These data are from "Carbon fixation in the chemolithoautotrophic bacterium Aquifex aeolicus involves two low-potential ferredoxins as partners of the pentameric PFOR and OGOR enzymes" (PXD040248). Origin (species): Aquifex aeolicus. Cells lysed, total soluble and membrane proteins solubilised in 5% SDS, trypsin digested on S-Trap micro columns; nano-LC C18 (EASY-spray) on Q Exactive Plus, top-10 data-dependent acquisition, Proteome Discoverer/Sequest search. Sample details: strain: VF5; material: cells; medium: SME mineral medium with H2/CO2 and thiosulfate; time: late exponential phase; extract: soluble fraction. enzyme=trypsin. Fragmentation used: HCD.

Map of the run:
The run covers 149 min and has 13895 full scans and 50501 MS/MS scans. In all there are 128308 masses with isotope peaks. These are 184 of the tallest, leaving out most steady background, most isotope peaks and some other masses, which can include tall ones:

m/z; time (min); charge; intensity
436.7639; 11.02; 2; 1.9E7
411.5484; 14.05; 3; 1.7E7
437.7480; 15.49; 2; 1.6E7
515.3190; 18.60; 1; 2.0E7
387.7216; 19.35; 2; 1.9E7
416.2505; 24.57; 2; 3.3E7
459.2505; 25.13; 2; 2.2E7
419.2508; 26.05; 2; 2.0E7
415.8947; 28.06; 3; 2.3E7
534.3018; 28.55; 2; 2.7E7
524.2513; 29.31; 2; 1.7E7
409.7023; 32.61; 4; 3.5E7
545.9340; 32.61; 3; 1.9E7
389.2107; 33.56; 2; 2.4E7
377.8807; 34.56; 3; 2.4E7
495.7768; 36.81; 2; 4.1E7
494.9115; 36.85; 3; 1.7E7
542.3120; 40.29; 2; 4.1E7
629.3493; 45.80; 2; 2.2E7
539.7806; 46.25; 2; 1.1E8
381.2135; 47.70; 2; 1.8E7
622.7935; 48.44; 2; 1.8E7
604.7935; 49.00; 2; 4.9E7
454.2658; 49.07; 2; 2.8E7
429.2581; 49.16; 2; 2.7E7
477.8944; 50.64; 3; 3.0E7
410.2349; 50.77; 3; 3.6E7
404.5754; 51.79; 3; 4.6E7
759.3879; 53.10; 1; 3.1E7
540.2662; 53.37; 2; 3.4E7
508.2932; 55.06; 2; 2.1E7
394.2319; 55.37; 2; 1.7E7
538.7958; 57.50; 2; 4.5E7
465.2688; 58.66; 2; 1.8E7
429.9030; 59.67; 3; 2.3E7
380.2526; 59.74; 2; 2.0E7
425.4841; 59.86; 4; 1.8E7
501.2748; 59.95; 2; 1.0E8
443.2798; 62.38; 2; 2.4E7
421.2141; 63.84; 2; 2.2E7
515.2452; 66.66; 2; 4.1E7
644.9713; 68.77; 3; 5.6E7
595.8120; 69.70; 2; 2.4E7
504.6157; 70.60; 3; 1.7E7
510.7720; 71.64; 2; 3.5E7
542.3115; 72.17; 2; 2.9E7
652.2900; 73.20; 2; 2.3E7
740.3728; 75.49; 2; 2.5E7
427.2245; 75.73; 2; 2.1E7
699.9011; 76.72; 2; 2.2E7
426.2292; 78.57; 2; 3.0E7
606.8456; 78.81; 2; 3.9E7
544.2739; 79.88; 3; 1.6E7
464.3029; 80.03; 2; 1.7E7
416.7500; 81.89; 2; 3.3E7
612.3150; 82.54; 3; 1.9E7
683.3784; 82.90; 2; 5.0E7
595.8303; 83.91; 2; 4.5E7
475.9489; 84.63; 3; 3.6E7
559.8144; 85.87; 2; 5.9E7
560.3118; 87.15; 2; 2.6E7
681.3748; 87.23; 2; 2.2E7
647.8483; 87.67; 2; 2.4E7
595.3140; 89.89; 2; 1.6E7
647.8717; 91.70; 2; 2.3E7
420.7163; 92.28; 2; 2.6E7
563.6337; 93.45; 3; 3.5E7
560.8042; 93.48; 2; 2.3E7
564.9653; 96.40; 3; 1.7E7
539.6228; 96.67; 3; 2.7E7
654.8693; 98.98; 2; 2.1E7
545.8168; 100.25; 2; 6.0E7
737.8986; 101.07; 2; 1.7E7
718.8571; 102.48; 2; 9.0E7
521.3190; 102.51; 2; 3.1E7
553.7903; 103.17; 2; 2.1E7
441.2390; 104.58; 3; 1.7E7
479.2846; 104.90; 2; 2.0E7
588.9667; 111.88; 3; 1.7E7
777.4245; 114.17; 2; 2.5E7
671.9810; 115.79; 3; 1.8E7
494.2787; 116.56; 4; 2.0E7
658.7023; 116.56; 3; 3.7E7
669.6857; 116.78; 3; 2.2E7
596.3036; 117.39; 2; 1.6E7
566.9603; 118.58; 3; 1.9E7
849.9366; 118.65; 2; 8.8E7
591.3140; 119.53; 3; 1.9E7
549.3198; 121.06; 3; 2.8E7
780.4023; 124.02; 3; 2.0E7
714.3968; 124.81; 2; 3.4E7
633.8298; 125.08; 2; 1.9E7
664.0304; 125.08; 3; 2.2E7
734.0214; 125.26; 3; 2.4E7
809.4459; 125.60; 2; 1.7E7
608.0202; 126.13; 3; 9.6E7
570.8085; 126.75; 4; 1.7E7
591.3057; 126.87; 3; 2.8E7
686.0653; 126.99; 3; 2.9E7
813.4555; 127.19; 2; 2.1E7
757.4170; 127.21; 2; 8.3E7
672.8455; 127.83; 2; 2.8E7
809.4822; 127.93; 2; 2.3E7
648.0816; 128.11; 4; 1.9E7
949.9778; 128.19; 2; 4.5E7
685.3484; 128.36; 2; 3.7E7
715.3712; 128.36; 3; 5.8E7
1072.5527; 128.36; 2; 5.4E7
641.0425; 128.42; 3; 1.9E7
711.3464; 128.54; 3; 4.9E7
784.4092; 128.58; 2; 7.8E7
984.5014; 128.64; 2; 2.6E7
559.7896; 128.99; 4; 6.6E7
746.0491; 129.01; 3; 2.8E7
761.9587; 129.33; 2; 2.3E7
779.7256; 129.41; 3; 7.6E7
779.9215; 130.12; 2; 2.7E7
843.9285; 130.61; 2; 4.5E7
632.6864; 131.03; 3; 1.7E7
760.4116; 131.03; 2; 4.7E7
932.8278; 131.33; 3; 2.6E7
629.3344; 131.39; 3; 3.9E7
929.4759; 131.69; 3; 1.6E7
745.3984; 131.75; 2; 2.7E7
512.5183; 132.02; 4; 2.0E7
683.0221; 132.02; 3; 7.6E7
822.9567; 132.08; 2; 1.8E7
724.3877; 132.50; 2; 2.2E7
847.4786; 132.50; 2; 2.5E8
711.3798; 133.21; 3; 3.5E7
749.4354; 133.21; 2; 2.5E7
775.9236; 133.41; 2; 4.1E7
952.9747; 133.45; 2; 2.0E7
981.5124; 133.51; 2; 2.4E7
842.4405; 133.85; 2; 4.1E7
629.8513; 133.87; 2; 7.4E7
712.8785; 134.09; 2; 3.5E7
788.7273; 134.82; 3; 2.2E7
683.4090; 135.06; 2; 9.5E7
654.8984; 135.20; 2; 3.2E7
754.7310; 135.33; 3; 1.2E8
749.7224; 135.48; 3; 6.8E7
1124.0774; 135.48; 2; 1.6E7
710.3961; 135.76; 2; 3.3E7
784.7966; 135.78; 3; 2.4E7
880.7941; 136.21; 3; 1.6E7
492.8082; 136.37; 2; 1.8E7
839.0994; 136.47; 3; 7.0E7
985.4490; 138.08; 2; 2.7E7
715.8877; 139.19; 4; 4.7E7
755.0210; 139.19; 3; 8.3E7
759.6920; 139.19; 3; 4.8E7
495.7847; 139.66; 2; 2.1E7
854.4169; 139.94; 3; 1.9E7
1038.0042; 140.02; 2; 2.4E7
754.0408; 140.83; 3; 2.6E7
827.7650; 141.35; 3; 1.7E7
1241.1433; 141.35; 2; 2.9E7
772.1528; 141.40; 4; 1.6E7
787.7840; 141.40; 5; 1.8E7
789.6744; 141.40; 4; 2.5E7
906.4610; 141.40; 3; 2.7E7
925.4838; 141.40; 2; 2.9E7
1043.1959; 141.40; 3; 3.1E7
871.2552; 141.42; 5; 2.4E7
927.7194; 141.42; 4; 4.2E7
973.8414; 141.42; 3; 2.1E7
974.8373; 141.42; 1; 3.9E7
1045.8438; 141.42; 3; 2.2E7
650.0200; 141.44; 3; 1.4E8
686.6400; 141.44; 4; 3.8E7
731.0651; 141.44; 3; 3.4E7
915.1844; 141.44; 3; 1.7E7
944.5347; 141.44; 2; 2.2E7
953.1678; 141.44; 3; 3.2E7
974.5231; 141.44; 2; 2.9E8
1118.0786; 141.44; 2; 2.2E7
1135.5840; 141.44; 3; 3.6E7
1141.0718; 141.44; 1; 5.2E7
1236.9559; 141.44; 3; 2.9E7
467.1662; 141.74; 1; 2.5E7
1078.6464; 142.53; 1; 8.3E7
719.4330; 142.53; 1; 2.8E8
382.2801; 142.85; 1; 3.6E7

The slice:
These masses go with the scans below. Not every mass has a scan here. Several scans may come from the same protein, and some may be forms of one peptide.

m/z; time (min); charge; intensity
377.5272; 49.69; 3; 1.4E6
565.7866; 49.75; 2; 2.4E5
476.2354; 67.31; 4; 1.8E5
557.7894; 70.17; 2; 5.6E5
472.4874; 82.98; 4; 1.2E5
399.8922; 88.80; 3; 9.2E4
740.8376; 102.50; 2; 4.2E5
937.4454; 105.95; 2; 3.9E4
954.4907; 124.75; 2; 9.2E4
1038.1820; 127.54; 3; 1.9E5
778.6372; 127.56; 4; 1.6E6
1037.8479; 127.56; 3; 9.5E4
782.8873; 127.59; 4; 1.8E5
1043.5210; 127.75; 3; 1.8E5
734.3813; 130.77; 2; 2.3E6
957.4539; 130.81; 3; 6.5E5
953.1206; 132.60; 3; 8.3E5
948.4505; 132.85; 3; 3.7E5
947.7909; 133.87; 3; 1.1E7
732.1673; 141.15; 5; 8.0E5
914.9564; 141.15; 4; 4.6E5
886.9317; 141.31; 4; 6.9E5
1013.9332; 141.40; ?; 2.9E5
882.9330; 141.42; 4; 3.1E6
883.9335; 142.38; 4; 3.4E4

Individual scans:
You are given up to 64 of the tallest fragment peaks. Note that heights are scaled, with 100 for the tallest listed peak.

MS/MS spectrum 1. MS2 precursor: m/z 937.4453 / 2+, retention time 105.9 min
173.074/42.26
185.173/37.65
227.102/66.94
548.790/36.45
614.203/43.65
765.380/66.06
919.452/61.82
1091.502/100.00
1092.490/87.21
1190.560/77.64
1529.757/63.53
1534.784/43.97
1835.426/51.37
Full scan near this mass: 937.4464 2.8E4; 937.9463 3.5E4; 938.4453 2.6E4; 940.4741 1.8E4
Peptide call: EGSAPEIVGDGGILC[Carbamidomethyl]E[Methyl]EK
Probability: 20%
Other contenders: EGSAPEIVGDGGILC[Carbamidomethyl]EE[Methyl]K [20%]
Source protein: Glycosyltransferase family 1 protein (aq_572, O66840), if the peptide is right
Assignments, assuming the first: 919.452 [y8], 1091.502 [y10], 1190.560 [y11], 1529.757 [y14], 765.380 [y14++], 227.102 [int PE]

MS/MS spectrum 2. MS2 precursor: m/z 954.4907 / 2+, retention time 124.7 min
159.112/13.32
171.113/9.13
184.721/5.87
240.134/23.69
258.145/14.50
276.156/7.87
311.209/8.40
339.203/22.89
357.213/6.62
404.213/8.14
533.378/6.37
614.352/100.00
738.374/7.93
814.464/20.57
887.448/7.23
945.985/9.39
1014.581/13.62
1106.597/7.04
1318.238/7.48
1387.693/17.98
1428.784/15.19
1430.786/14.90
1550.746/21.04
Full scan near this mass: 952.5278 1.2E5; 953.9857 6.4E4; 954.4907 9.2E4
Peptide call: no peptide assigned
A peptide near this m/z would explain some peaks: AVSVYDEESLSIPLQEK (2+), giving 171.113 [b2], 258.145 [b3], 276.156 [y2], 357.213 [b4], 404.213 [y3], 614.352 [y5], 814.464 [y7], 1014.581 [y9], 1387.693 [y12]

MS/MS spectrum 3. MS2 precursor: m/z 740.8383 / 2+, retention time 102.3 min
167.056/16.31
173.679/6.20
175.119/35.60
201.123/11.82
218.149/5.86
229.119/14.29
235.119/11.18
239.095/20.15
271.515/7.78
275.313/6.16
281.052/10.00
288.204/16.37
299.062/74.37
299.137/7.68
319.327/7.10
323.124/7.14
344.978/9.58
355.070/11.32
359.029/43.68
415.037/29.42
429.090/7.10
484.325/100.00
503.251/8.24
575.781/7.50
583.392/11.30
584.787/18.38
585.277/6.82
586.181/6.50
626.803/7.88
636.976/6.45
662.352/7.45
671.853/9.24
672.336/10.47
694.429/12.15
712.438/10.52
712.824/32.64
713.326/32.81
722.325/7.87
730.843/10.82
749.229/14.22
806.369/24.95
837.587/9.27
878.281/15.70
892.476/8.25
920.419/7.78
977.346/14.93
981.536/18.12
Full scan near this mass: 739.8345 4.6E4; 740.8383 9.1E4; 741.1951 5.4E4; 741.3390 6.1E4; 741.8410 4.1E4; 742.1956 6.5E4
Peptide call: not identified

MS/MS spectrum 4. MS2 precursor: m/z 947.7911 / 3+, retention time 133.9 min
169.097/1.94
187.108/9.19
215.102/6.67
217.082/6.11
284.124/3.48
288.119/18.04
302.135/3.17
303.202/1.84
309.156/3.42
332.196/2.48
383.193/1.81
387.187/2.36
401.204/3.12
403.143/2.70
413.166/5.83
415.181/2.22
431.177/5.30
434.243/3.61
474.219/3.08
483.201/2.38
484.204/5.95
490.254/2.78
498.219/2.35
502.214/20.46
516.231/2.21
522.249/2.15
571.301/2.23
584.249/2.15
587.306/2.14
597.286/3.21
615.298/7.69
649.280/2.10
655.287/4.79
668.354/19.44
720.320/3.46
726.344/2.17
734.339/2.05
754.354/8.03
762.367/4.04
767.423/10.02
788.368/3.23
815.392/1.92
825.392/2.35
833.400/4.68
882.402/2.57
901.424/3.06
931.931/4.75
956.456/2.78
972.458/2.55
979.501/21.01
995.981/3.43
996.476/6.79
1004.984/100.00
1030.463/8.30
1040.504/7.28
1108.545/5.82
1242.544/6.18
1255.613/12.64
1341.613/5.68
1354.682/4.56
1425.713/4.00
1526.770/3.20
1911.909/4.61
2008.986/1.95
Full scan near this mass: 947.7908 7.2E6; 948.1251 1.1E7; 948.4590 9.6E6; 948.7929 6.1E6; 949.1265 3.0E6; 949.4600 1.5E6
Peptide call: DVSEAIFAPPNC[Propionamide]TAVFEPDVPHMGVK
Probability: 75%
Source protein: Myo-inositol-1-phosphate synthase GAPDH-like domain-containing protein (aq_1763, O67641), if the peptide is right
Assignments: 303.202 [y3], 434.243 [y4], 571.301 [y5], 668.354 [y6], 767.423 [y7], 979.501 [y9], 490.254 [y9++], 1108.545 [y10], 1255.613 [y11], 1354.682 [y12], 1425.713 [y13], 1526.770 [y14], 1911.909 [y17], 956.456 [y17++], 1004.984 [y18++], 1040.504 [y19++], 215.102 [b2], 302.135 [b3], 431.177 [b4], 502.214 [b5], 615.298 [b6], 762.367 [b7], 833.400 [b8], 995.981 [y18-H2O++], 996.476 [y18-NH3++], 284.124 [b3-H2O], 413.166 [b4-H2O], 484.204 [b5-H2O], 597.286 [b6-H2O], 815.392 [b8-H2O], 187.108 [a2], 474.219 [a5], 587.306 [a6], 169.097 [int AP], 217.082 [int SE], 288.119 [int SEA], 309.156 [int PPN], 332.196 [int AIF], 387.187 [int VSEA], 401.204 [int SEAI], 483.201 [int PPNC[Propionamide]], 522.249 [int PHMGV], 584.249 [int PPNC[Propionamide]T], 655.287 [int PPNC[Propionamide]TA]

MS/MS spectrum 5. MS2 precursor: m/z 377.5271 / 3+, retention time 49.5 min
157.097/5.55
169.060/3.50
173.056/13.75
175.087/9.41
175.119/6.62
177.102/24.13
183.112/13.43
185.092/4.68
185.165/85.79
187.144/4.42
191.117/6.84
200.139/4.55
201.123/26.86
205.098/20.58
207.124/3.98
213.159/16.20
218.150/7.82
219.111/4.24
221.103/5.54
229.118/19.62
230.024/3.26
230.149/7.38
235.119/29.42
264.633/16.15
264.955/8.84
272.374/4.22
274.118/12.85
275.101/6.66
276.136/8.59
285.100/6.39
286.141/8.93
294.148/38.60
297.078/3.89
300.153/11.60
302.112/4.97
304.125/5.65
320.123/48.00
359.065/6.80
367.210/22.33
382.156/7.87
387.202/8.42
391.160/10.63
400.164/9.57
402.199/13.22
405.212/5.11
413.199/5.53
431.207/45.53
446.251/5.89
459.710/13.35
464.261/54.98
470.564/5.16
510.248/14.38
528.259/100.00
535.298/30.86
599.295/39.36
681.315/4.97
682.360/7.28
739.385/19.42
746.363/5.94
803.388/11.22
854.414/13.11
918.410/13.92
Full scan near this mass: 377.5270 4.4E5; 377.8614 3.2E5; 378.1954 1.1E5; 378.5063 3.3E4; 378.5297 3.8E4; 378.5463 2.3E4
Peptide call: VLDGFAPHM[Oxidation]K
Probability: 99%
Source protein: Myo-inositol-1-phosphate synthase GAPDH-like domain-containing protein (aq_1763, O67641)
Assignments: 294.148 [y2], 431.207 [y3], 528.259 [y4], 264.633 [y4++], 599.295 [y5], 300.153 [y5++], 746.363 [y6], 803.388 [y7], 402.199 [y7++], 918.410 [y8], 459.710 [y8++], 213.159 [b2], 230.149 [y2-CH4SO], 276.136 [y2-H2O], 367.210 [y3-CH4SO], 413.199 [y3-H2O], 464.261 [y4-CH4SO], 510.248 [y4-H2O], 535.298 [y5-CH4SO], 739.385 [y7-CH4SO], 854.414 [y8-CH4SO], 682.360 [b7-H2O], 185.165 [a2], 173.056 [int DG], 177.102 [int GF-CO], 191.117 [int FA-CO], 201.123 [int LD-CO], 205.098 [int GF], 207.124 [int PH-CO], 219.111 [int FA], 229.118 [int LD], 235.119 [int PH], 285.100 [int HM[Oxidation]], 286.141 [int LDG], 320.123 [int DGF], 382.156 [int PHM[Oxidation]], 391.160 [int DGFA]

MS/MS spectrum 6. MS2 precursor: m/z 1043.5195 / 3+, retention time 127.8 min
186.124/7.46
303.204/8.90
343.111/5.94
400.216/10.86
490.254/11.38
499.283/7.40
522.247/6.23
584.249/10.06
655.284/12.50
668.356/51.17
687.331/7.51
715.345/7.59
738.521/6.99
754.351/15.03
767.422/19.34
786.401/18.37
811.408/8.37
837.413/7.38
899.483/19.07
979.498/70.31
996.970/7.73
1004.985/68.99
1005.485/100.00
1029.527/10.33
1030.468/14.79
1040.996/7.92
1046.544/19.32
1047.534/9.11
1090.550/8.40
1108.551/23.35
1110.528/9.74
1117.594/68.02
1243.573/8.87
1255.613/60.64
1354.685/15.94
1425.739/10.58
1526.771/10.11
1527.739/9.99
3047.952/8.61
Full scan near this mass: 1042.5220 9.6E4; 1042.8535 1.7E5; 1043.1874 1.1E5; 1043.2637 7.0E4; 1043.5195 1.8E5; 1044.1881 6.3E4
Peptide call: VGKDVSEAIFAPP[Oxidation]NC[Carbamidomethyl]TAVFEPDVPHMGVK with an M+1 precursor
Probability: 45%
Other contenders: VGKDVSEAIFAP[Oxidation]PNC[Carbamidomethyl]TAVFEPDVPHMGVK with an M+1 precursor [45%]
Source protein: Myo-inositol-1-phosphate synthase GAPDH-like domain-containing protein (aq_1763, O67641)
Assignments, assuming the first: 303.204 [y3], 668.356 [y6], 767.422 [y7], 979.498 [y9], 490.254 [y9++], 1108.551 [y10], 1255.613 [y11], 1354.685 [y12], 1425.739 [y13], 1526.771 [y14], 400.216 [b4], 499.283 [b5], 786.401 [b8], 899.483 [b9], 1046.544 [b10], 1117.594 [b11], 1090.550 [y10-H2O], 996.970 [y18-H2O++], 1029.527 [b10-NH3], 186.124 [int GK], 522.247 [int PHMGV]

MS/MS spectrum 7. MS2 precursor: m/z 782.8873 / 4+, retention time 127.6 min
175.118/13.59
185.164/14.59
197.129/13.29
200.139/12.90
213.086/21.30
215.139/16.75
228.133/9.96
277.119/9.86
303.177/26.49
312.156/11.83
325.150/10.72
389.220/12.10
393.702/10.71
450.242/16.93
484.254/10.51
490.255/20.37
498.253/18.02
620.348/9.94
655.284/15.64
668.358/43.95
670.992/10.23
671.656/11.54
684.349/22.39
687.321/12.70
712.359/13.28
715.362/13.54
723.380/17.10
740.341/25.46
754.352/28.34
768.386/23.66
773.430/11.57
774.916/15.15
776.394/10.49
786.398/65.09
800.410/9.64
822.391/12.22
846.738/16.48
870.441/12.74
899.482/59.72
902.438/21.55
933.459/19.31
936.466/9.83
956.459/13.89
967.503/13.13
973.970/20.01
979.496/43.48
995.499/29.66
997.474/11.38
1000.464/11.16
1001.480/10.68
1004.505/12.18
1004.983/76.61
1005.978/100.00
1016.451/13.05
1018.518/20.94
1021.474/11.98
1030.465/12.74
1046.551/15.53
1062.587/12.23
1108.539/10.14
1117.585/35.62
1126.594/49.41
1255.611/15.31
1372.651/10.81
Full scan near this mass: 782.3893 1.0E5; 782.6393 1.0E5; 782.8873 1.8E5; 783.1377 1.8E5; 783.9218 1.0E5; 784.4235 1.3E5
Peptide call: VGKDVSEAIFAPPNC[Carbamidomethyl]TAVFEPDVPHM[Oxidation]GVK with an M+1 precursor
Probability: 35%
Other contenders: VGKDVSEAIFAP[Oxidation]PNC[Carbamidomethyl]TAVFEPDVPHMGVK with an M+1 precursor [30%]; VGKDVSEAIFAPP[Oxidation]NC[Carbamidomethyl]TAVFEPDVPHMGVK with an M+1 precursor [30%]
Source protein: Myo-inositol-1-phosphate synthase GAPDH-like domain-containing protein (aq_1763, O67641)
Assignments, assuming the first: 450.242 [y4], 684.349 [y6], 995.499 [y9], 498.253 [y9++], 1005.978 [y18++], 670.992 [y18+++], 715.362 [b7], 786.398 [b8], 393.702 [b8++], 899.482 [b9], 1046.551 [b10], 1117.585 [b11], 620.348 [y6-CH4SO], 712.359 [y13-H2O++], 973.970 [y18-CH4SO++], 768.386 [b8-H2O], 312.156 [int PDV]

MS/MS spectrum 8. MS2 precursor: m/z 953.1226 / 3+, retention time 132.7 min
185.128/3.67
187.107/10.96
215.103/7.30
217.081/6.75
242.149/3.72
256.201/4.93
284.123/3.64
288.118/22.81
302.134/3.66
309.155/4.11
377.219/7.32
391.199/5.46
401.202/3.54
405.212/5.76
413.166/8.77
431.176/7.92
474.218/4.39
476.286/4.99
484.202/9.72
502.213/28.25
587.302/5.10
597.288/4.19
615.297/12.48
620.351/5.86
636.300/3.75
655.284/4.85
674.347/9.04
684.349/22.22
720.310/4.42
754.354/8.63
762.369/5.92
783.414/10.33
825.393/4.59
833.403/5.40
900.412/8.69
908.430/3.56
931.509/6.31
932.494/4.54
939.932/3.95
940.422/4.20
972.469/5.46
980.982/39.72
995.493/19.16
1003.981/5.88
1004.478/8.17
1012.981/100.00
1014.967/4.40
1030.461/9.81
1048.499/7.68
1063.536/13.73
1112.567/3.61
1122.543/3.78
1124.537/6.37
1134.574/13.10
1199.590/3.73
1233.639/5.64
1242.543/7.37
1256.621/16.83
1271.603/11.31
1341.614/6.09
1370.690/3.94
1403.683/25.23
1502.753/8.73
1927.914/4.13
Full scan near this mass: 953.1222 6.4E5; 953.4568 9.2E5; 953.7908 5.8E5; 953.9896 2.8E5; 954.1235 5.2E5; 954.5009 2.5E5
Peptide call: DVSEAIFAPPNC[Propionamide]TAVFEPDVPHM[Oxidation]GVK
Probability: 70%
Source protein: Myo-inositol-1-phosphate synthase GAPDH-like domain-containing protein (aq_1763, O67641), if the peptide is right
Assignments: 587.302 [y5], 684.349 [y6], 783.414 [y7], 995.493 [y9], 1124.537 [y10], 1271.603 [y11], 636.300 [y11++], 1370.690 [y12], 1927.914 [y17], 1012.981 [y18++], 1048.499 [y19++], 215.103 [b2], 302.134 [b3], 431.176 [b4], 502.213 [b5], 615.297 [b6], 762.369 [b7], 833.403 [b8], 620.351 [y6-CH4SO], 980.982 [y18-CH4SO++], 1003.981 [y18-H2O++], 1004.478 [y18-NH3++], 284.123 [b3-H2O], 413.166 [b4-H2O], 484.202 [b5-H2O], 597.288 [b6-H2O], 187.107 [a2], 474.218 [a5], 185.128 [int AI], 217.081 [int SE], 288.118 [int SEA], 309.155 [int PPN], 401.202 [int SEAI], 655.284 [int PPNC[Propionamide]TA]

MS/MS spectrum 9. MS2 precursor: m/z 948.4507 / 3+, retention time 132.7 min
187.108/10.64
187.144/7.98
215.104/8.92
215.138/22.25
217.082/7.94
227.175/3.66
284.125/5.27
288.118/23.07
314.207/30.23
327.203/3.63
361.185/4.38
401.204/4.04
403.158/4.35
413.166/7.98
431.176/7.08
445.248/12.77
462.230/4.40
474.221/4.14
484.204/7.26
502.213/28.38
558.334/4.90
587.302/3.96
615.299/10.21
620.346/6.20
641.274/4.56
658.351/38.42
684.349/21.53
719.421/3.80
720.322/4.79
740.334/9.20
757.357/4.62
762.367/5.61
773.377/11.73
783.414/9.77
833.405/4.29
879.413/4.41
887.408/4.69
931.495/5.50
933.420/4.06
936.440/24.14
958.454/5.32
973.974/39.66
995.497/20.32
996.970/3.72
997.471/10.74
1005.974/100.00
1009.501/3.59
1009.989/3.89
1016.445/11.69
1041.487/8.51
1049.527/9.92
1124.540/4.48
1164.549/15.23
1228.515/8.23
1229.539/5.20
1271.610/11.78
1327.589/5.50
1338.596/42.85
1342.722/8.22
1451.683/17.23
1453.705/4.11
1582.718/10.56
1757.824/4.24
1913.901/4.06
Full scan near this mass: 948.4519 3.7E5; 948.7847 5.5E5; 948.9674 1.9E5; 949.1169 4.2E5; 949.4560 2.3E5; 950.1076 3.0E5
Peptide call: DVSEAIFAPPNC[Carbamidomethyl]TAVFEPDVPHM[Oxidation]GVK
Probability: 99%
Source protein: Myo-inositol-1-phosphate synthase GAPDH-like domain-containing protein (aq_1763, O67641)
Assignments: 587.302 [y5], 684.349 [y6], 783.414 [y7], 995.497 [y9], 1124.540 [y10], 1271.610 [y11], 1913.901 [y17], 1005.974 [y18++], 1041.487 [y19++], 215.104 [b2], 431.176 [b4], 502.213 [b5], 615.299 [b6], 762.367 [b7], 833.405 [b8], 719.421 [y7-CH4SO], 931.495 [y9-CH4SO], 973.974 [y18-CH4SO++], 996.970 [y18-H2O++], 997.471 [y18-NH3++], 284.125 [b3-H2O], 413.166 [b4-H2O], 484.204 [b5-H2O], 1009.501 [b10-H2O], 187.108 [a2], 474.221 [a5], 288.118 [int SEA], 401.204 [int SEAI], 641.274 [int PPNC[Carbamidomethyl]TA]

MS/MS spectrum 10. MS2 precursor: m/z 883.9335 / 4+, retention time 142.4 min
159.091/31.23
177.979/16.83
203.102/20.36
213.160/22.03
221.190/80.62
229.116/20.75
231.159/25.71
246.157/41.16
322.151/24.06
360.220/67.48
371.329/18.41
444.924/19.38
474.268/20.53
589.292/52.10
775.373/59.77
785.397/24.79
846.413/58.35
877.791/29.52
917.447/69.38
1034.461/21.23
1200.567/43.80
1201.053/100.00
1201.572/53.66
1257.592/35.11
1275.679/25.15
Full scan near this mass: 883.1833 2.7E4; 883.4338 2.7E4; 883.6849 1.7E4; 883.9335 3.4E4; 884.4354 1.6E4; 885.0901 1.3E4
Peptide call: GAVDTNGLM[Oxidation]HEDVGGYKPWDLEIVAAWDIDAR with an M+3 precursor
Probability: 85%
Source protein: a variant or close relative of Myo-inositol-1-phosphate synthase GAPDH-like domain-containing protein (aq_1763, O67641)
Assignments: 246.157 [y2], 474.268 [y4], 589.292 [y5], 775.373 [y6], 846.413 [y7], 917.447 [y8], 1201.053 [b22++], 1257.592 [b23++], 213.160 [int IV], 159.091 [immonium W]

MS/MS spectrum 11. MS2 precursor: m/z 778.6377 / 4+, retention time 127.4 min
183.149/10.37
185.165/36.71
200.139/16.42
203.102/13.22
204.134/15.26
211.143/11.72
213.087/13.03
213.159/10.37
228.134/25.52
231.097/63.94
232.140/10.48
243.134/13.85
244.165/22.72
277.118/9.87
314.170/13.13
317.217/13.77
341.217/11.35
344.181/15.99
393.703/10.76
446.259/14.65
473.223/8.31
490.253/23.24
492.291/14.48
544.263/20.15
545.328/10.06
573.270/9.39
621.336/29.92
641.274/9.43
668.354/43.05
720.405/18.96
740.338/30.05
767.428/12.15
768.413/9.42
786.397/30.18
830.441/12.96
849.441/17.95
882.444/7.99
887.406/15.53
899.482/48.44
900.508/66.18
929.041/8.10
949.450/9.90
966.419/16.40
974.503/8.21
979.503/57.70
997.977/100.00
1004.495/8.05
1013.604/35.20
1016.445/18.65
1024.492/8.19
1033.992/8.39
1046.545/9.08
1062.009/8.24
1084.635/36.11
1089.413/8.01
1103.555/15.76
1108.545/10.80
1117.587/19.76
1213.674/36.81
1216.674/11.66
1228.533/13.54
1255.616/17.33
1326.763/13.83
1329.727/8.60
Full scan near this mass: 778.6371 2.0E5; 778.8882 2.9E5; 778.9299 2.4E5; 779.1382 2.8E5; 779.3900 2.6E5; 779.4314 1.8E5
Peptide call: VGKDVSEAIFAPPNC[Carbamidomethyl]TAVFEPDVPHMGVK
Probability: 90%
Source protein: Myo-inositol-1-phosphate synthase GAPDH-like domain-containing protein (aq_1763, O67641)
Assignments: 668.354 [y6], 767.428 [y7], 882.444 [y8], 979.503 [y9], 490.253 [y9++], 1108.545 [y10], 1255.616 [y11], 949.450 [y17++], 997.977 [y18++], 786.397 [b8], 393.703 [b8++], 899.482 [b9], 1046.545 [b10], 1117.587 [b11], 1024.492 [y19-H2O++], 314.170 [int EAI], 641.274 [int PPNC[Carbamidomethyl]TA]

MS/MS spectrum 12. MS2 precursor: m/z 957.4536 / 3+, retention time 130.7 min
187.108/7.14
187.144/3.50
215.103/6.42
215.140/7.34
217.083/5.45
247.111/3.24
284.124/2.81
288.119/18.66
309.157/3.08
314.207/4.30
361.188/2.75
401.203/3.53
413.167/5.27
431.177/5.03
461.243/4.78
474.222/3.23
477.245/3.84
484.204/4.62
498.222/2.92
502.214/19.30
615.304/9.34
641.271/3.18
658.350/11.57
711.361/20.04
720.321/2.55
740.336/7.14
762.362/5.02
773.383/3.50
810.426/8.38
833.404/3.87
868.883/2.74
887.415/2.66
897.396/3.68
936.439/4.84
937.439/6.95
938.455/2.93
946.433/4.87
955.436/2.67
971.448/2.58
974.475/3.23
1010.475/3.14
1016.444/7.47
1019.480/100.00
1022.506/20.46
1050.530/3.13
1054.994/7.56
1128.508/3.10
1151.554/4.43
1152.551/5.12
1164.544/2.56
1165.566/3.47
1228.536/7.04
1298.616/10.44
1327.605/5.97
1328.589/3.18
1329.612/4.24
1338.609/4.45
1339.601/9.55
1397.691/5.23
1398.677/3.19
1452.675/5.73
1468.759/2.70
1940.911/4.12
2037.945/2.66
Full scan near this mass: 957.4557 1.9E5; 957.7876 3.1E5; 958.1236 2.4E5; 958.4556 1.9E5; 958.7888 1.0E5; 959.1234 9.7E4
Peptide call: DVSEAIFAPPN[Deamidated]C[Carbamidomethyl]TAVFEPDVPYM[Oxidation]GVK
Probability: 60%
Other contenders: DVSEAIFAPPNC[Carbamidomethyl]TAVFEPDVPYM[Oxidation]GVK with an M+1 precursor [20%]
Source protein: a variant or close relative of Myo-inositol-1-phosphate synthase GAPDH-like domain-containing protein (aq_1763, O67641)
Assignments, assuming the first: 1940.911 [y17], 2037.945 [y18], 1019.480 [y18++], 1054.994 [y19++], 1128.508 [y20++], 215.103 [b2], 431.177 [b4], 502.214 [b5], 615.304 [b6], 762.362 [b7], 833.404 [b8], 1010.475 [y18-H2O++], 284.124 [b3-H2O], 413.167 [b4-H2O], 484.204 [b5-H2O], 187.108 [a2], 474.222 [a5], 217.083 [int SE], 288.119 [int SEA], 401.203 [int SEAI], 461.243 [int EAIF]

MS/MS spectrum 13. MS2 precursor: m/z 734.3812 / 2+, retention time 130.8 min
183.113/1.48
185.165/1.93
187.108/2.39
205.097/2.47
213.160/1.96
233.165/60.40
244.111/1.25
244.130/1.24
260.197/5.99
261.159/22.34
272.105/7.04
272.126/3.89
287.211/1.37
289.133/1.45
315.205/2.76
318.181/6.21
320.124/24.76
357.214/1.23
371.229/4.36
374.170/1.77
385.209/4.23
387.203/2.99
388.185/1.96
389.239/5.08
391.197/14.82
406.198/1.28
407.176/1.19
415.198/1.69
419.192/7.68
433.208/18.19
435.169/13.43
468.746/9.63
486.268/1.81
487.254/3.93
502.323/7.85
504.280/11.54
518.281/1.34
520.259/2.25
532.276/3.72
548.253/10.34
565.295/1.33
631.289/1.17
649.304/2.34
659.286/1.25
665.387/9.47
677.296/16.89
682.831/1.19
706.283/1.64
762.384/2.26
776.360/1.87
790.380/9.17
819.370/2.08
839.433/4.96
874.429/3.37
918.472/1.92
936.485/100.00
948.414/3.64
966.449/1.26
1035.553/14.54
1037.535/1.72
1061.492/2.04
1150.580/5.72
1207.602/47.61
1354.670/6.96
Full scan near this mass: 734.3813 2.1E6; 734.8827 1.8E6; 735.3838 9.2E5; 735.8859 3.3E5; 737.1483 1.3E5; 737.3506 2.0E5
Peptide call: LFGDVPM[Carbamidomethyl]YVELK
Probability: 75%
Source protein: a variant or close relative of Myo-inositol-1-phosphate synthase GAPDH-like domain-containing protein (aq_1763, O67641), if the peptide is right
Assignments: 260.197 [y2], 389.239 [y3], 839.433 [y6], 936.485 [y7], 468.746 [y7++], 1035.553 [y8], 518.281 [y8++], 1150.580 [y9], 1207.602 [y10], 1354.670 [y11], 261.159 [b2], 318.181 [b3], 433.208 [b4], 532.276 [b5], 371.229 [y3-H2O], 918.472 [y7-H2O], 415.198 [b4-H2O], 233.165 [a2], 504.280 [a5], 205.097 [int FG], 272.126 [int GDV], 320.124 [int FGD], 419.192 [int FGDV], 548.253 [int VPM[Carbamidomethyl]Y], 677.296 [int PM[Carbamidomethyl]YVE], 790.380 [int PM[Carbamidomethyl]YVEL]

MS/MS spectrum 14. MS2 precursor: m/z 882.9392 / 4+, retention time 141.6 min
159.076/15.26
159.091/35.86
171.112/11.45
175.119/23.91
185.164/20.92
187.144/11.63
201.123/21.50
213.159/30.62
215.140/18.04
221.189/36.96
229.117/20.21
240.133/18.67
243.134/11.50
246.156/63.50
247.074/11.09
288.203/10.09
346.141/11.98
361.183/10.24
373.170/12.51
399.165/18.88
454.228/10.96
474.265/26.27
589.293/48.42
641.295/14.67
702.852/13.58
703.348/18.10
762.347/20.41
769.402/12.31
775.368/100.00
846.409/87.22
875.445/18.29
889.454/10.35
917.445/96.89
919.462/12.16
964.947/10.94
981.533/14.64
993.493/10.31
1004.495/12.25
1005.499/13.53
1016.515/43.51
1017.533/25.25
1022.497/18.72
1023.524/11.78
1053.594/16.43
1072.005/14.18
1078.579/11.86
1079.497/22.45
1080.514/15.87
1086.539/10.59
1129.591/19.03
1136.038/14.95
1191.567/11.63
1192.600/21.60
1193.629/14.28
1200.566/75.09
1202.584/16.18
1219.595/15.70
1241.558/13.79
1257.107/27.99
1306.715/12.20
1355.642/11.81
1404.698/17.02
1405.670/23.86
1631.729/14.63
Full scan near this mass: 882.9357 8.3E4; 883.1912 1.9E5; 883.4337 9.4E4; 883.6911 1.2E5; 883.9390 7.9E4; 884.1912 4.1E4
Peptide call: GTVDVSGLMHEDIGGYKPWDIEIVAAWDIDAR
Probability: 90%
Source protein: Myo-inositol-1-phosphate synthase GAPDH-like domain-containing protein (aq_1763, O67641)
Assignments: 175.119 [y1], 246.156 [y2], 361.183 [y3], 474.265 [y4], 589.293 [y5], 775.368 [y6], 846.409 [y7], 917.445 [y8], 1016.515 [y9], 1129.591 [y10], 159.076 [b2], 373.170 [b4], 1631.729 [b16], 1079.497 [b20++], 1136.038 [b21++], 1200.566 [b22++], 1257.107 [b23++], 240.133 [b3-H2O], 454.228 [b5-H2O], 171.112 [int GL], 185.164 [int IV-CO], 201.123 [int TV], 213.159 [int IV], 215.140 [int IE-CO], 229.117 [int DI], 243.134 [int IE], 399.165 [int PWD], 641.295 [int PWDIE], 159.091 [immonium W]

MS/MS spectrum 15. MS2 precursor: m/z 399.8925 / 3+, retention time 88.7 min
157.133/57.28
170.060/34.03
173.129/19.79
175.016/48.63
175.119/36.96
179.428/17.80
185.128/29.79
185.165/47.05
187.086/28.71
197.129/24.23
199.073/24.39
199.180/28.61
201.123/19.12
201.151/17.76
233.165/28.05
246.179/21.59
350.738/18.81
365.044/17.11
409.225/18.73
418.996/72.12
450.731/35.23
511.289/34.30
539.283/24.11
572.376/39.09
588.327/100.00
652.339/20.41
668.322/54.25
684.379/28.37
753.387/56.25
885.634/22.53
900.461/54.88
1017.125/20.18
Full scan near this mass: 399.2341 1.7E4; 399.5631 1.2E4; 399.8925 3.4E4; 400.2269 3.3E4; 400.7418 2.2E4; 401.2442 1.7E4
Peptide call: IALFTDSFRK
Probability: 85%
Source protein: Glycosyltransferase family 1 protein (aq_572, O66840)
Assignments: 652.339 [y5], 753.387 [y6], 900.461 [y7], 450.731 [y7++], 185.128 [b2], 157.133 [a2]

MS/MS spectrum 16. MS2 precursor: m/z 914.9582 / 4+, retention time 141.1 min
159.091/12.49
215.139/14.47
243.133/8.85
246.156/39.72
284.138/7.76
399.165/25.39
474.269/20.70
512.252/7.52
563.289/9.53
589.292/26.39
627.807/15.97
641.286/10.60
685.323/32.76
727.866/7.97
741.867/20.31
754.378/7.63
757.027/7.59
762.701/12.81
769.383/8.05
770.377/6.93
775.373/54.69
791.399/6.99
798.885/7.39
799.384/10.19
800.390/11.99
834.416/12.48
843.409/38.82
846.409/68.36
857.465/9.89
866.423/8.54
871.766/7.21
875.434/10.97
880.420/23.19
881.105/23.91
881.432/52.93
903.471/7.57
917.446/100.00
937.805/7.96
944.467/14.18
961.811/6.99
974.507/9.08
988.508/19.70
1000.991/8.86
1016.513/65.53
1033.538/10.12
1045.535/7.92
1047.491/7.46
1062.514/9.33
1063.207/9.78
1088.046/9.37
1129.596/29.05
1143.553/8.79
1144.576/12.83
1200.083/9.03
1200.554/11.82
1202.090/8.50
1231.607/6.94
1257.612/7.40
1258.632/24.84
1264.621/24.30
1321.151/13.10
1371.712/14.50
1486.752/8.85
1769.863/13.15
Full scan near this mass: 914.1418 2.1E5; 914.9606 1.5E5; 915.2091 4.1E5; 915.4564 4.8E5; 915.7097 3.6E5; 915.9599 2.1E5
Against scan 14, this peptide measures about 128.08 Da heavier. Recurring here: scan 14's y2, y4, y5, y6, y7, y8, y9 and y10. Shifted by that mass, divided by the ion's charge: that scan's b20++ to 1143.553 (b21++ here), b21++ to 1200.083 (b22++ here), b22++ to 1264.621 (b23++ here), b23++ to 1321.151 (b24++ here).
Peptide call: KGTVDVSGLMHEDIGGYKPWDIEIVAAWDIDAR
Probability: 99%
Source protein: Myo-inositol-1-phosphate synthase GAPDH-like domain-containing protein (aq_1763, O67641)
Assignments: 246.156 [y2], 474.269 [y4], 589.292 [y5], 775.373 [y6], 846.409 [y7], 917.446 [y8], 1016.513 [y9], 1129.596 [y10], 1258.632 [y11], 1371.712 [y12], 1486.752 [y13], 1769.863 [y15], 1088.046 [y19++], 1144.576 [y20++], 1202.090 [y21++], 857.465 [b9], 988.508 [b10], 563.289 [b11++], 627.807 [b12++], 685.323 [b13++], 741.867 [b14++], 770.377 [b15++], 798.885 [b16++], 880.420 [b17++], 944.467 [b18++], 1143.553 [b21++], 762.701 [b21+++], 1200.083 [b22++], 800.390 [b22+++], 1264.621 [b23++], 843.409 [b23+++], 1321.151 [b24++], 881.105 [b24+++], 937.805 [b26+++], 1257.612 [y22-H2O++], 215.139 [int IE-CO], 243.133 [int IE], 284.138 [int PW], 399.165 [int PWD], 512.252 [int PWDI], 754.378 [int PWDIEI], 159.091 [immonium W], 799.384 [b16++ isotope], 881.432 [b24+++ isotope]

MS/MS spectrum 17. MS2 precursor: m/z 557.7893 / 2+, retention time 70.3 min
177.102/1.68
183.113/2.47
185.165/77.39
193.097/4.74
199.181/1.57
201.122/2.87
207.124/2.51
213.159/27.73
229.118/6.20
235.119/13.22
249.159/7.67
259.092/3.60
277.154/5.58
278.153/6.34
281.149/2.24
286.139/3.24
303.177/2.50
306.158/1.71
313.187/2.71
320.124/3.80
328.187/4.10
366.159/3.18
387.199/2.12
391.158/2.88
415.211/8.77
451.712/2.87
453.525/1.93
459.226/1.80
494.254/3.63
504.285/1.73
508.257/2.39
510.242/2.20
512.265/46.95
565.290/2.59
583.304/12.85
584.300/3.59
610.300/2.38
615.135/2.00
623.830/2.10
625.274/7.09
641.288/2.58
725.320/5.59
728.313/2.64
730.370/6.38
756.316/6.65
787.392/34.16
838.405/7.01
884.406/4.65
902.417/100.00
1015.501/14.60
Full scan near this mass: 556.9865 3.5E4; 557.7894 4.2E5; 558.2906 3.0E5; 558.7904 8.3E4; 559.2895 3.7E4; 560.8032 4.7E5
Relative to scan 5, the neutral mass is about 16.00 Da lighter. The peaks in common include scan 5's b2. Moved by the same mass: scan 5's y2 to 278.153, y3 to 415.211, y4 to 512.265, y5 to 583.304, y6 to 730.370.
Peptide call: VLDGFAPHMK
Probability: 99%
Source protein: Myo-inositol-1-phosphate synthase GAPDH-like domain-containing protein (aq_1763, O67641)
Assignments: 278.153 [y2], 415.211 [y3], 512.265 [y4], 583.304 [y5], 730.370 [y6], 787.392 [y7], 902.417 [y8], 451.712 [y8++], 1015.501 [y9], 508.257 [y9++], 213.159 [b2], 328.187 [b3], 494.254 [y4-H2O], 884.406 [y8-H2O], 185.165 [a2], 201.122 [int LD-CO], 207.124 [int PH-CO], 229.118 [int LD], 235.119 [int PH], 286.139 [int LDG], 306.158 [int APH], 320.124 [int DGF], 366.159 [int PHM], 391.158 [int DGFA]

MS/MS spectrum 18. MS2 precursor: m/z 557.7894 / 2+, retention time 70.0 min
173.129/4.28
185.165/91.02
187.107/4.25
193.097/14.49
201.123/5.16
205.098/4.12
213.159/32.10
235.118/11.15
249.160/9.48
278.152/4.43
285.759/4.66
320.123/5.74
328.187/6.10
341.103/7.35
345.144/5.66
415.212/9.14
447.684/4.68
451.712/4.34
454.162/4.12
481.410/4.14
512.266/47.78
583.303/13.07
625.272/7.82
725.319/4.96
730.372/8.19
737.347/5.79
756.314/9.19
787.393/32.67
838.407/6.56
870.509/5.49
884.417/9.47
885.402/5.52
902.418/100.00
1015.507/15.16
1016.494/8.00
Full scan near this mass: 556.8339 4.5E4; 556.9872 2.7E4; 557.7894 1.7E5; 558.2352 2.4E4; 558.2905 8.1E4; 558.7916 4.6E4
Same precursor as scan 17 and at about the same time. Recurring here: that scan's y3, y4, y5, y6, y7, y8, y8++ and y9.
Peptide call: VLDGFAPHMK
Probability: 99%
Source protein: Myo-inositol-1-phosphate synthase GAPDH-like domain-containing protein (aq_1763, O67641)
Assignments: 278.152 [y2], 415.212 [y3], 512.266 [y4], 583.303 [y5], 730.372 [y6], 787.393 [y7], 902.418 [y8], 451.712 [y8++], 1015.507 [y9], 213.159 [b2], 328.187 [b3], 884.417 [y8-H2O], 185.165 [a2], 205.098 [int GF], 235.118 [int PH], 320.123 [int DGF]

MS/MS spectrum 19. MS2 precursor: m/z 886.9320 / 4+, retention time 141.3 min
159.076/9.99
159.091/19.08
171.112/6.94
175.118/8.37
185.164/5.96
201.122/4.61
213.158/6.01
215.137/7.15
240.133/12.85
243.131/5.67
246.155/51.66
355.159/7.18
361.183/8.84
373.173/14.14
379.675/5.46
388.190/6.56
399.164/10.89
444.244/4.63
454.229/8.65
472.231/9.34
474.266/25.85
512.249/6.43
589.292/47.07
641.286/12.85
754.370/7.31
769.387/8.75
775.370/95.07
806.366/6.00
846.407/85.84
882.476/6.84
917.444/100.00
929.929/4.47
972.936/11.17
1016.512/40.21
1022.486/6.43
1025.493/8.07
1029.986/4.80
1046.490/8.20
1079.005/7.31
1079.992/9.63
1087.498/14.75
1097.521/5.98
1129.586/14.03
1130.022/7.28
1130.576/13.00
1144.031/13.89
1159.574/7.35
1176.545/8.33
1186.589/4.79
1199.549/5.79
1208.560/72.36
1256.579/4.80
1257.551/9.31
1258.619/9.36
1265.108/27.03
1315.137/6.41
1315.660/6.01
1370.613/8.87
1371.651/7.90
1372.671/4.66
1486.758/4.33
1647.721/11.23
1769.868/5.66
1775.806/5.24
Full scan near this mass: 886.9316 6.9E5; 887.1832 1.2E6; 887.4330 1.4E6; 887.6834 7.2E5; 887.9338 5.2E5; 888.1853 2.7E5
Against scan 14, the neutral mass is about 15.97 Da heavier. The peaks in common include scan 14's y3, y4, y5, y6, y7, y8, y9 and y10. Moved by the same mass, divided by the ion's charge: that scan's b16 to 1647.721, b20++ to 1087.498, b21++ to 1144.031, b22++ to 1208.560, b23++ to 1265.108.
Peptide call: GTVDVSGLM[Oxidation]HEDIGGYKPWDIEIVAAWDIDAR
Probability: 98%
Source protein: Myo-inositol-1-phosphate synthase GAPDH-like domain-containing protein (aq_1763, O67641)
Assignments: 175.118 [y1], 246.155 [y2], 361.183 [y3], 474.266 [y4], 589.292 [y5], 775.370 [y6], 388.190 [y6++], 846.407 [y7], 917.444 [y8], 1016.512 [y9], 1129.586 [y10], 1258.619 [y11], 1486.758 [y13], 1769.868 [y15], 159.076 [b2], 373.173 [b4], 472.231 [b5], 1257.551 [b12], 1370.613 [b13], 1647.721 [b16], 1775.806 [b17], 1029.986 [b19++], 1087.498 [b20++], 1144.031 [b21++], 1208.560 [b22++], 1265.108 [b23++], 379.675 [y6-NH3++], 240.133 [b3-H2O], 355.159 [b4-H2O], 454.229 [b5-H2O], 1199.549 [b22-H2O++], 1256.579 [b23-NH3++], 444.244 [a5], 171.112 [int GL], 185.164 [int IV-CO], 201.122 [int TV], 213.158 [int IV], 215.137 [int IE-CO], 243.131 [int IE], 399.164 [int PWD], 512.249 [int PWDI], 641.286 [int PWDIE], 754.370 [int PWDIEI], 159.091 [immonium W]

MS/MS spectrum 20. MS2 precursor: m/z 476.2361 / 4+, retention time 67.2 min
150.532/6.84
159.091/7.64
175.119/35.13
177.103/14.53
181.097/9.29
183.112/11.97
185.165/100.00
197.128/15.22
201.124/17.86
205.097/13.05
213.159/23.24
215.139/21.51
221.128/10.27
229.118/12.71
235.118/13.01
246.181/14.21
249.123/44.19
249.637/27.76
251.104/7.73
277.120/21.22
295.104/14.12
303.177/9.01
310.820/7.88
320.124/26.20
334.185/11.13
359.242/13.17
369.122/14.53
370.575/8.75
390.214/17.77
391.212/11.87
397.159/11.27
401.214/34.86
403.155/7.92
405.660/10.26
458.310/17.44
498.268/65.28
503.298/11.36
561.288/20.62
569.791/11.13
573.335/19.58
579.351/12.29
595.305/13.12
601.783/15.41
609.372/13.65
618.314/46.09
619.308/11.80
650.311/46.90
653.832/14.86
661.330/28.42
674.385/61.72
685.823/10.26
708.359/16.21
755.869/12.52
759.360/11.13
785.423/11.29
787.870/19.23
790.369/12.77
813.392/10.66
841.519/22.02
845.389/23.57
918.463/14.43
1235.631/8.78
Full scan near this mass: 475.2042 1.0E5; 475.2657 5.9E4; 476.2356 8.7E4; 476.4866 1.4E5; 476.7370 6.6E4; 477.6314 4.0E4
Against scan 5, the neutral mass is about 771.36 Da heavier. Recurring here: that scan's b2. Moved by the same mass, divided by the ion's charge: that scan's y4++ to 650.311 (y10++ here), y5++ to 685.823 (y11++ here), y7++ to 787.870 (y13++ here), y8++ to 845.389 (y14++ here).
Peptide call: VLDGFAPHM[Oxidation]KEYPPER
Probability: 99%
Source protein: Myo-inositol-1-phosphate synthase GAPDH-like domain-containing protein (aq_1763, O67641)
Assignments: 175.119 [y1], 401.214 [y3], 498.268 [y4], 249.637 [y4++], 661.330 [y5], 790.369 [y6], 918.463 [y7], 601.783 [y9++], 650.311 [y10++], 685.823 [y11++], 759.360 [y12++], 787.870 [y13++], 845.389 [y14++], 213.159 [b2], 618.314 [y10-CH4SO++], 653.832 [y11-CH4SO++], 755.869 [y13-CH4SO++], 813.392 [y14-CH4SO++], 185.165 [a2], 320.124 [int DGF]
Further peaks fit a co-eluting peptide: FETDVALR (2+), giving 277.120 [b2], 359.242 [y3], 458.310 [y4], 573.335 [y5], 674.385 [y6]

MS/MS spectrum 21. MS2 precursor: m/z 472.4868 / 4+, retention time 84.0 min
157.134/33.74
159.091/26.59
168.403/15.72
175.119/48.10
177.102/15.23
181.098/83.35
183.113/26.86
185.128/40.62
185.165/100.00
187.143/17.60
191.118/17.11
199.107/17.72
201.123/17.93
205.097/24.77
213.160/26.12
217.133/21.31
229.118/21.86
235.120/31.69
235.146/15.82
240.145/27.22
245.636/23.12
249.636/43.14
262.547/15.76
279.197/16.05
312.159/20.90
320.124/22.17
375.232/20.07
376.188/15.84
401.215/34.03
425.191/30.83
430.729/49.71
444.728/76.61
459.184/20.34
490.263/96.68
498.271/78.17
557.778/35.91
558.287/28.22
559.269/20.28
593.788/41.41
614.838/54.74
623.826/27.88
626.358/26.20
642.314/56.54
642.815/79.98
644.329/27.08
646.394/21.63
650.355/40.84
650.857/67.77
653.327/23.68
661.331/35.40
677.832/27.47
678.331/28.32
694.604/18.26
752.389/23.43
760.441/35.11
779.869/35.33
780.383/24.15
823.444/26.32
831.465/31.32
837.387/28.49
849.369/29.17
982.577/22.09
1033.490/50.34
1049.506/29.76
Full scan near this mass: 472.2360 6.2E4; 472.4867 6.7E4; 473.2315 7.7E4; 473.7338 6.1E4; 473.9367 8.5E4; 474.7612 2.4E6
Peptide call: VLDGFAPHMKEYPPER with an M+1 precursor
Probability: 99%
Source protein: Myo-inositol-1-phosphate synthase GAPDH-like domain-containing protein (aq_1763, O67641)
Assignments: 175.119 [y1], 401.215 [y3], 498.271 [y4], 249.636 [y4++], 661.331 [y5], 1049.506 [y8], 593.788 [y9++], 642.314 [y10++], 677.832 [y11++], 837.387 [y14++], 213.160 [b2], 185.165 [a2], 320.124 [int DGF], 642.815 [y10++ isotope], 678.331 [y11++ isotope]

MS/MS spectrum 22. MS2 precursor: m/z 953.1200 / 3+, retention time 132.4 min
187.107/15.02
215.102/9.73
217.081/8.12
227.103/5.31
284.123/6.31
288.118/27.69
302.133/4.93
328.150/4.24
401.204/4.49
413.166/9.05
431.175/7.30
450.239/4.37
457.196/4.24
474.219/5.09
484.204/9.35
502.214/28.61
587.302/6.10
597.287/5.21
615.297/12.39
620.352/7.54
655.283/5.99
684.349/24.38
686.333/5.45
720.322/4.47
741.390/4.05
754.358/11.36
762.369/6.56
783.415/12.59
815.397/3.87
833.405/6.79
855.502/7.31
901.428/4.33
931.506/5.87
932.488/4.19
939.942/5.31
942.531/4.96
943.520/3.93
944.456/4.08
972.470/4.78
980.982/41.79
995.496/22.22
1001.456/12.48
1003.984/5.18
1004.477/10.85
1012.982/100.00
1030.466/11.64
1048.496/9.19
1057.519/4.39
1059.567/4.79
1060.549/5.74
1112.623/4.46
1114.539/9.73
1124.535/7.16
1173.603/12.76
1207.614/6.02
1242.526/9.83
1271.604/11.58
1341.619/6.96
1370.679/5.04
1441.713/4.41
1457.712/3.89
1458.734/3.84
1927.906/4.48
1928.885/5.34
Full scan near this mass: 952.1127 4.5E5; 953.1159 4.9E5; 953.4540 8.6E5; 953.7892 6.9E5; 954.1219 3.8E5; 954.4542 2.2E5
Relative to scan 9, the neutral mass is about 14.01 Da heavier. Recurring here: scan 9's b7, b8, y5, y6, y7, y9, y10 and y11. Moved by the same mass, divided by the ion's charge: that scan's y17 to 1927.906, y18++ to 1012.982, y19++ to 1048.496.
Peptide call: DVSEAIFAPPNC[Propionamide]TAVFEPDVPHM[Oxidation]GVK
Probability: 70%
Source protein: Myo-inositol-1-phosphate synthase GAPDH-like domain-containing protein (aq_1763, O67641), if the peptide is right
Assignments: 450.239 [y4], 587.302 [y5], 684.349 [y6], 783.415 [y7], 995.496 [y9], 1124.535 [y10], 1271.604 [y11], 1370.679 [y12], 1441.713 [y13], 1927.906 [y17], 1012.982 [y18++], 1048.496 [y19++], 215.102 [b2], 302.133 [b3], 431.175 [b4], 502.214 [b5], 615.297 [b6], 762.369 [b7], 833.405 [b8], 620.352 [y6-CH4SO], 1207.614 [y11-CH4SO], 980.982 [y18-CH4SO++], 1003.984 [y18-H2O++], 1004.477 [y18-NH3++], 284.123 [b3-H2O], 413.166 [b4-H2O], 484.204 [b5-H2O], 597.287 [b6-H2O], 815.397 [b8-H2O], 187.107 [a2], 474.219 [a5], 217.081 [int SE], 227.103 [int EP], 288.118 [int SEA], 401.204 [int SEAI], 655.283 [int PPNC[Propionamide]TA]

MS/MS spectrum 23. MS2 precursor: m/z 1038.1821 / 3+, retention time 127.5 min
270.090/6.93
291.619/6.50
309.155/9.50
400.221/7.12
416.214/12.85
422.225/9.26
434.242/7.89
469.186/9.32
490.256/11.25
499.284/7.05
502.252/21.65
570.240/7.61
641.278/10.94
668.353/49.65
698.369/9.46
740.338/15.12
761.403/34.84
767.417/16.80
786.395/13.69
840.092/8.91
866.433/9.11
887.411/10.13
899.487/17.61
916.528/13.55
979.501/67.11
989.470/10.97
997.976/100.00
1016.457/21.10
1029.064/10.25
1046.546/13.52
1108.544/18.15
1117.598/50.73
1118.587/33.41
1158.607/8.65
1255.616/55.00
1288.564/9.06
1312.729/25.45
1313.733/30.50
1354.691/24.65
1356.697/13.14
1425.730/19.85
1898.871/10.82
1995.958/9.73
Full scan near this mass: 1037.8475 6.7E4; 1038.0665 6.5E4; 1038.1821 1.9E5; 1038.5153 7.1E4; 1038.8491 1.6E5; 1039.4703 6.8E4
Peptide call: VGKDVSEAIFAPPNC[Carbamidomethyl]TAVFEPDVPHMGVK with an M+1 precursor
Probability: 99%
Source protein: Myo-inositol-1-phosphate synthase GAPDH-like domain-containing protein (aq_1763, O67641)
Assignments: 434.242 [y4], 668.353 [y6], 767.417 [y7], 979.501 [y9], 490.256 [y9++], 1108.544 [y10], 1255.616 [y11], 1354.691 [y12], 997.976 [y18++], 400.221 [b4], 499.284 [b5], 786.395 [b8], 899.487 [b9], 1046.546 [b10], 1117.598 [b11], 1425.730 [b14], 989.470 [y18-NH3++], 309.155 [int PPN], 469.186 [int PPNC[Carbamidomethyl]]

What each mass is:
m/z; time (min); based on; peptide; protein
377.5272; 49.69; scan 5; VLDGFAPHM[Oxidation]K; Myo-inositol-1-phosphate synthase GAPDH-like domain-containing protein (O67641)
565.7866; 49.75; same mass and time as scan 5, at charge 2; VLDGFAPHM[Oxidation]K; Myo-inositol-1-phosphate synthase GAPDH-like domain-containing protein (O67641)
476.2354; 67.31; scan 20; VLDGFAPHM[Oxidation]KEYPPER; Myo-inositol-1-phosphate synthase GAPDH-like domain-containing protein (O67641)
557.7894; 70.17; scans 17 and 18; VLDGFAPHMK; Myo-inositol-1-phosphate synthase GAPDH-like domain-containing protein (O67641)
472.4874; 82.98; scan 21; VLDGFAPHMKEYPPER with an M+1 precursor; Myo-inositol-1-phosphate synthase GAPDH-like domain-containing protein (O67641)
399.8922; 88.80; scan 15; IALFTDSFRK; Glycosyltransferase family 1 protein (O66840)
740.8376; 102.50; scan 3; unlabelled; -
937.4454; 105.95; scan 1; EGSAPEIVGDGGILC[Carbamidomethyl]E[Methyl]EK (only a guess); Glycosyltransferase family 1 protein (O66840), if the peptide is right
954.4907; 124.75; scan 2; unlabelled; -
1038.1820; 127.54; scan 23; VGKDVSEAIFAPPNC[Carbamidomethyl]TAVFEPDVPHMGVK with an M+1 precursor; Myo-inositol-1-phosphate synthase GAPDH-like domain-containing protein (O67641)
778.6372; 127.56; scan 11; VGKDVSEAIFAPPNC[Carbamidomethyl]TAVFEPDVPHMGVK; Myo-inositol-1-phosphate synthase GAPDH-like domain-containing protein (O67641)
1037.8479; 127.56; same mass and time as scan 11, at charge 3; VGKDVSEAIFAPPNC[Carbamidomethyl]TAVFEPDVPHMGVK; Myo-inositol-1-phosphate synthase GAPDH-like domain-containing protein (O67641)
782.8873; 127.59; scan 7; VGKDVSEAIFAPPNC[Carbamidomethyl]TAVFEPDVPHM[Oxidation]GVK with an M+1 precursor (site uncertain); Myo-inositol-1-phosphate synthase GAPDH-like domain-containing protein (O67641)
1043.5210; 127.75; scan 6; VGKDVSEAIFAPP[Oxidation]NC[Carbamidomethyl]TAVFEPDVPHMGVK with an M+1 precursor (site uncertain); Myo-inositol-1-phosphate synthase GAPDH-like domain-containing protein (O67641)
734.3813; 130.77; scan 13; LFGDVPM[Carbamidomethyl]YVELK (uncertain); a variant or close relative of Myo-inositol-1-phosphate synthase GAPDH-like domain-containing protein (O67641), if the peptide is right
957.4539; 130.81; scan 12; DVSEAIFAPPN[Deamidated]C[Carbamidomethyl]TAVFEPDVPYM[Oxidation]GVK (uncertain); a variant or close relative of Myo-inositol-1-phosphate synthase GAPDH-like domain-containing protein (O67641)
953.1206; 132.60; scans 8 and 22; DVSEAIFAPPNC[Propionamide]TAVFEPDVPHM[Oxidation]GVK (uncertain); Myo-inositol-1-phosphate synthase GAPDH-like domain-containing protein (O67641), if the peptide is right
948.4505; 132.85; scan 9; DVSEAIFAPPNC[Carbamidomethyl]TAVFEPDVPHM[Oxidation]GVK; Myo-inositol-1-phosphate synthase GAPDH-like domain-containing protein (O67641)
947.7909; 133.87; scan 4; DVSEAIFAPPNC[Propionamide]TAVFEPDVPHMGVK (uncertain); Myo-inositol-1-phosphate synthase GAPDH-like domain-containing protein (O67641), if the peptide is right
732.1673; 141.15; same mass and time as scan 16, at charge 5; KGTVDVSGLMHEDIGGYKPWDIEIVAAWDIDAR; Myo-inositol-1-phosphate synthase GAPDH-like domain-containing protein (O67641)
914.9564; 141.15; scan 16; KGTVDVSGLMHEDIGGYKPWDIEIVAAWDIDAR; Myo-inositol-1-phosphate synthase GAPDH-like domain-containing protein (O67641)
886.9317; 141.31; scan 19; GTVDVSGLM[Oxidation]HEDIGGYKPWDIEIVAAWDIDAR; Myo-inositol-1-phosphate synthase GAPDH-like domain-containing protein (O67641)
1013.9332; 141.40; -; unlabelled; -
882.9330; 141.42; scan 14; GTVDVSGLMHEDIGGYKPWDIEIVAAWDIDAR; Myo-inositol-1-phosphate synthase GAPDH-like domain-containing protein (O67641)
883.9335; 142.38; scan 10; GAVDTNGLM[Oxidation]HEDVGGYKPWDLEIVAAWDIDAR with an M+3 precursor; a variant or close relative of Myo-inositol-1-phosphate synthase GAPDH-like domain-containing protein (O67641)

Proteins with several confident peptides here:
- Scans 5, 6, 7, 9, 10, 11, 12, 14, 16, 17, 18, 19, 20, 21 and 23: 8 peptides of Myo-inositol-1-phosphate synthase GAPDH-like domain-containing protein (aq_1763, O67641) or of its close relatives. Scans 4, 8, 13 and 22 may belong here too.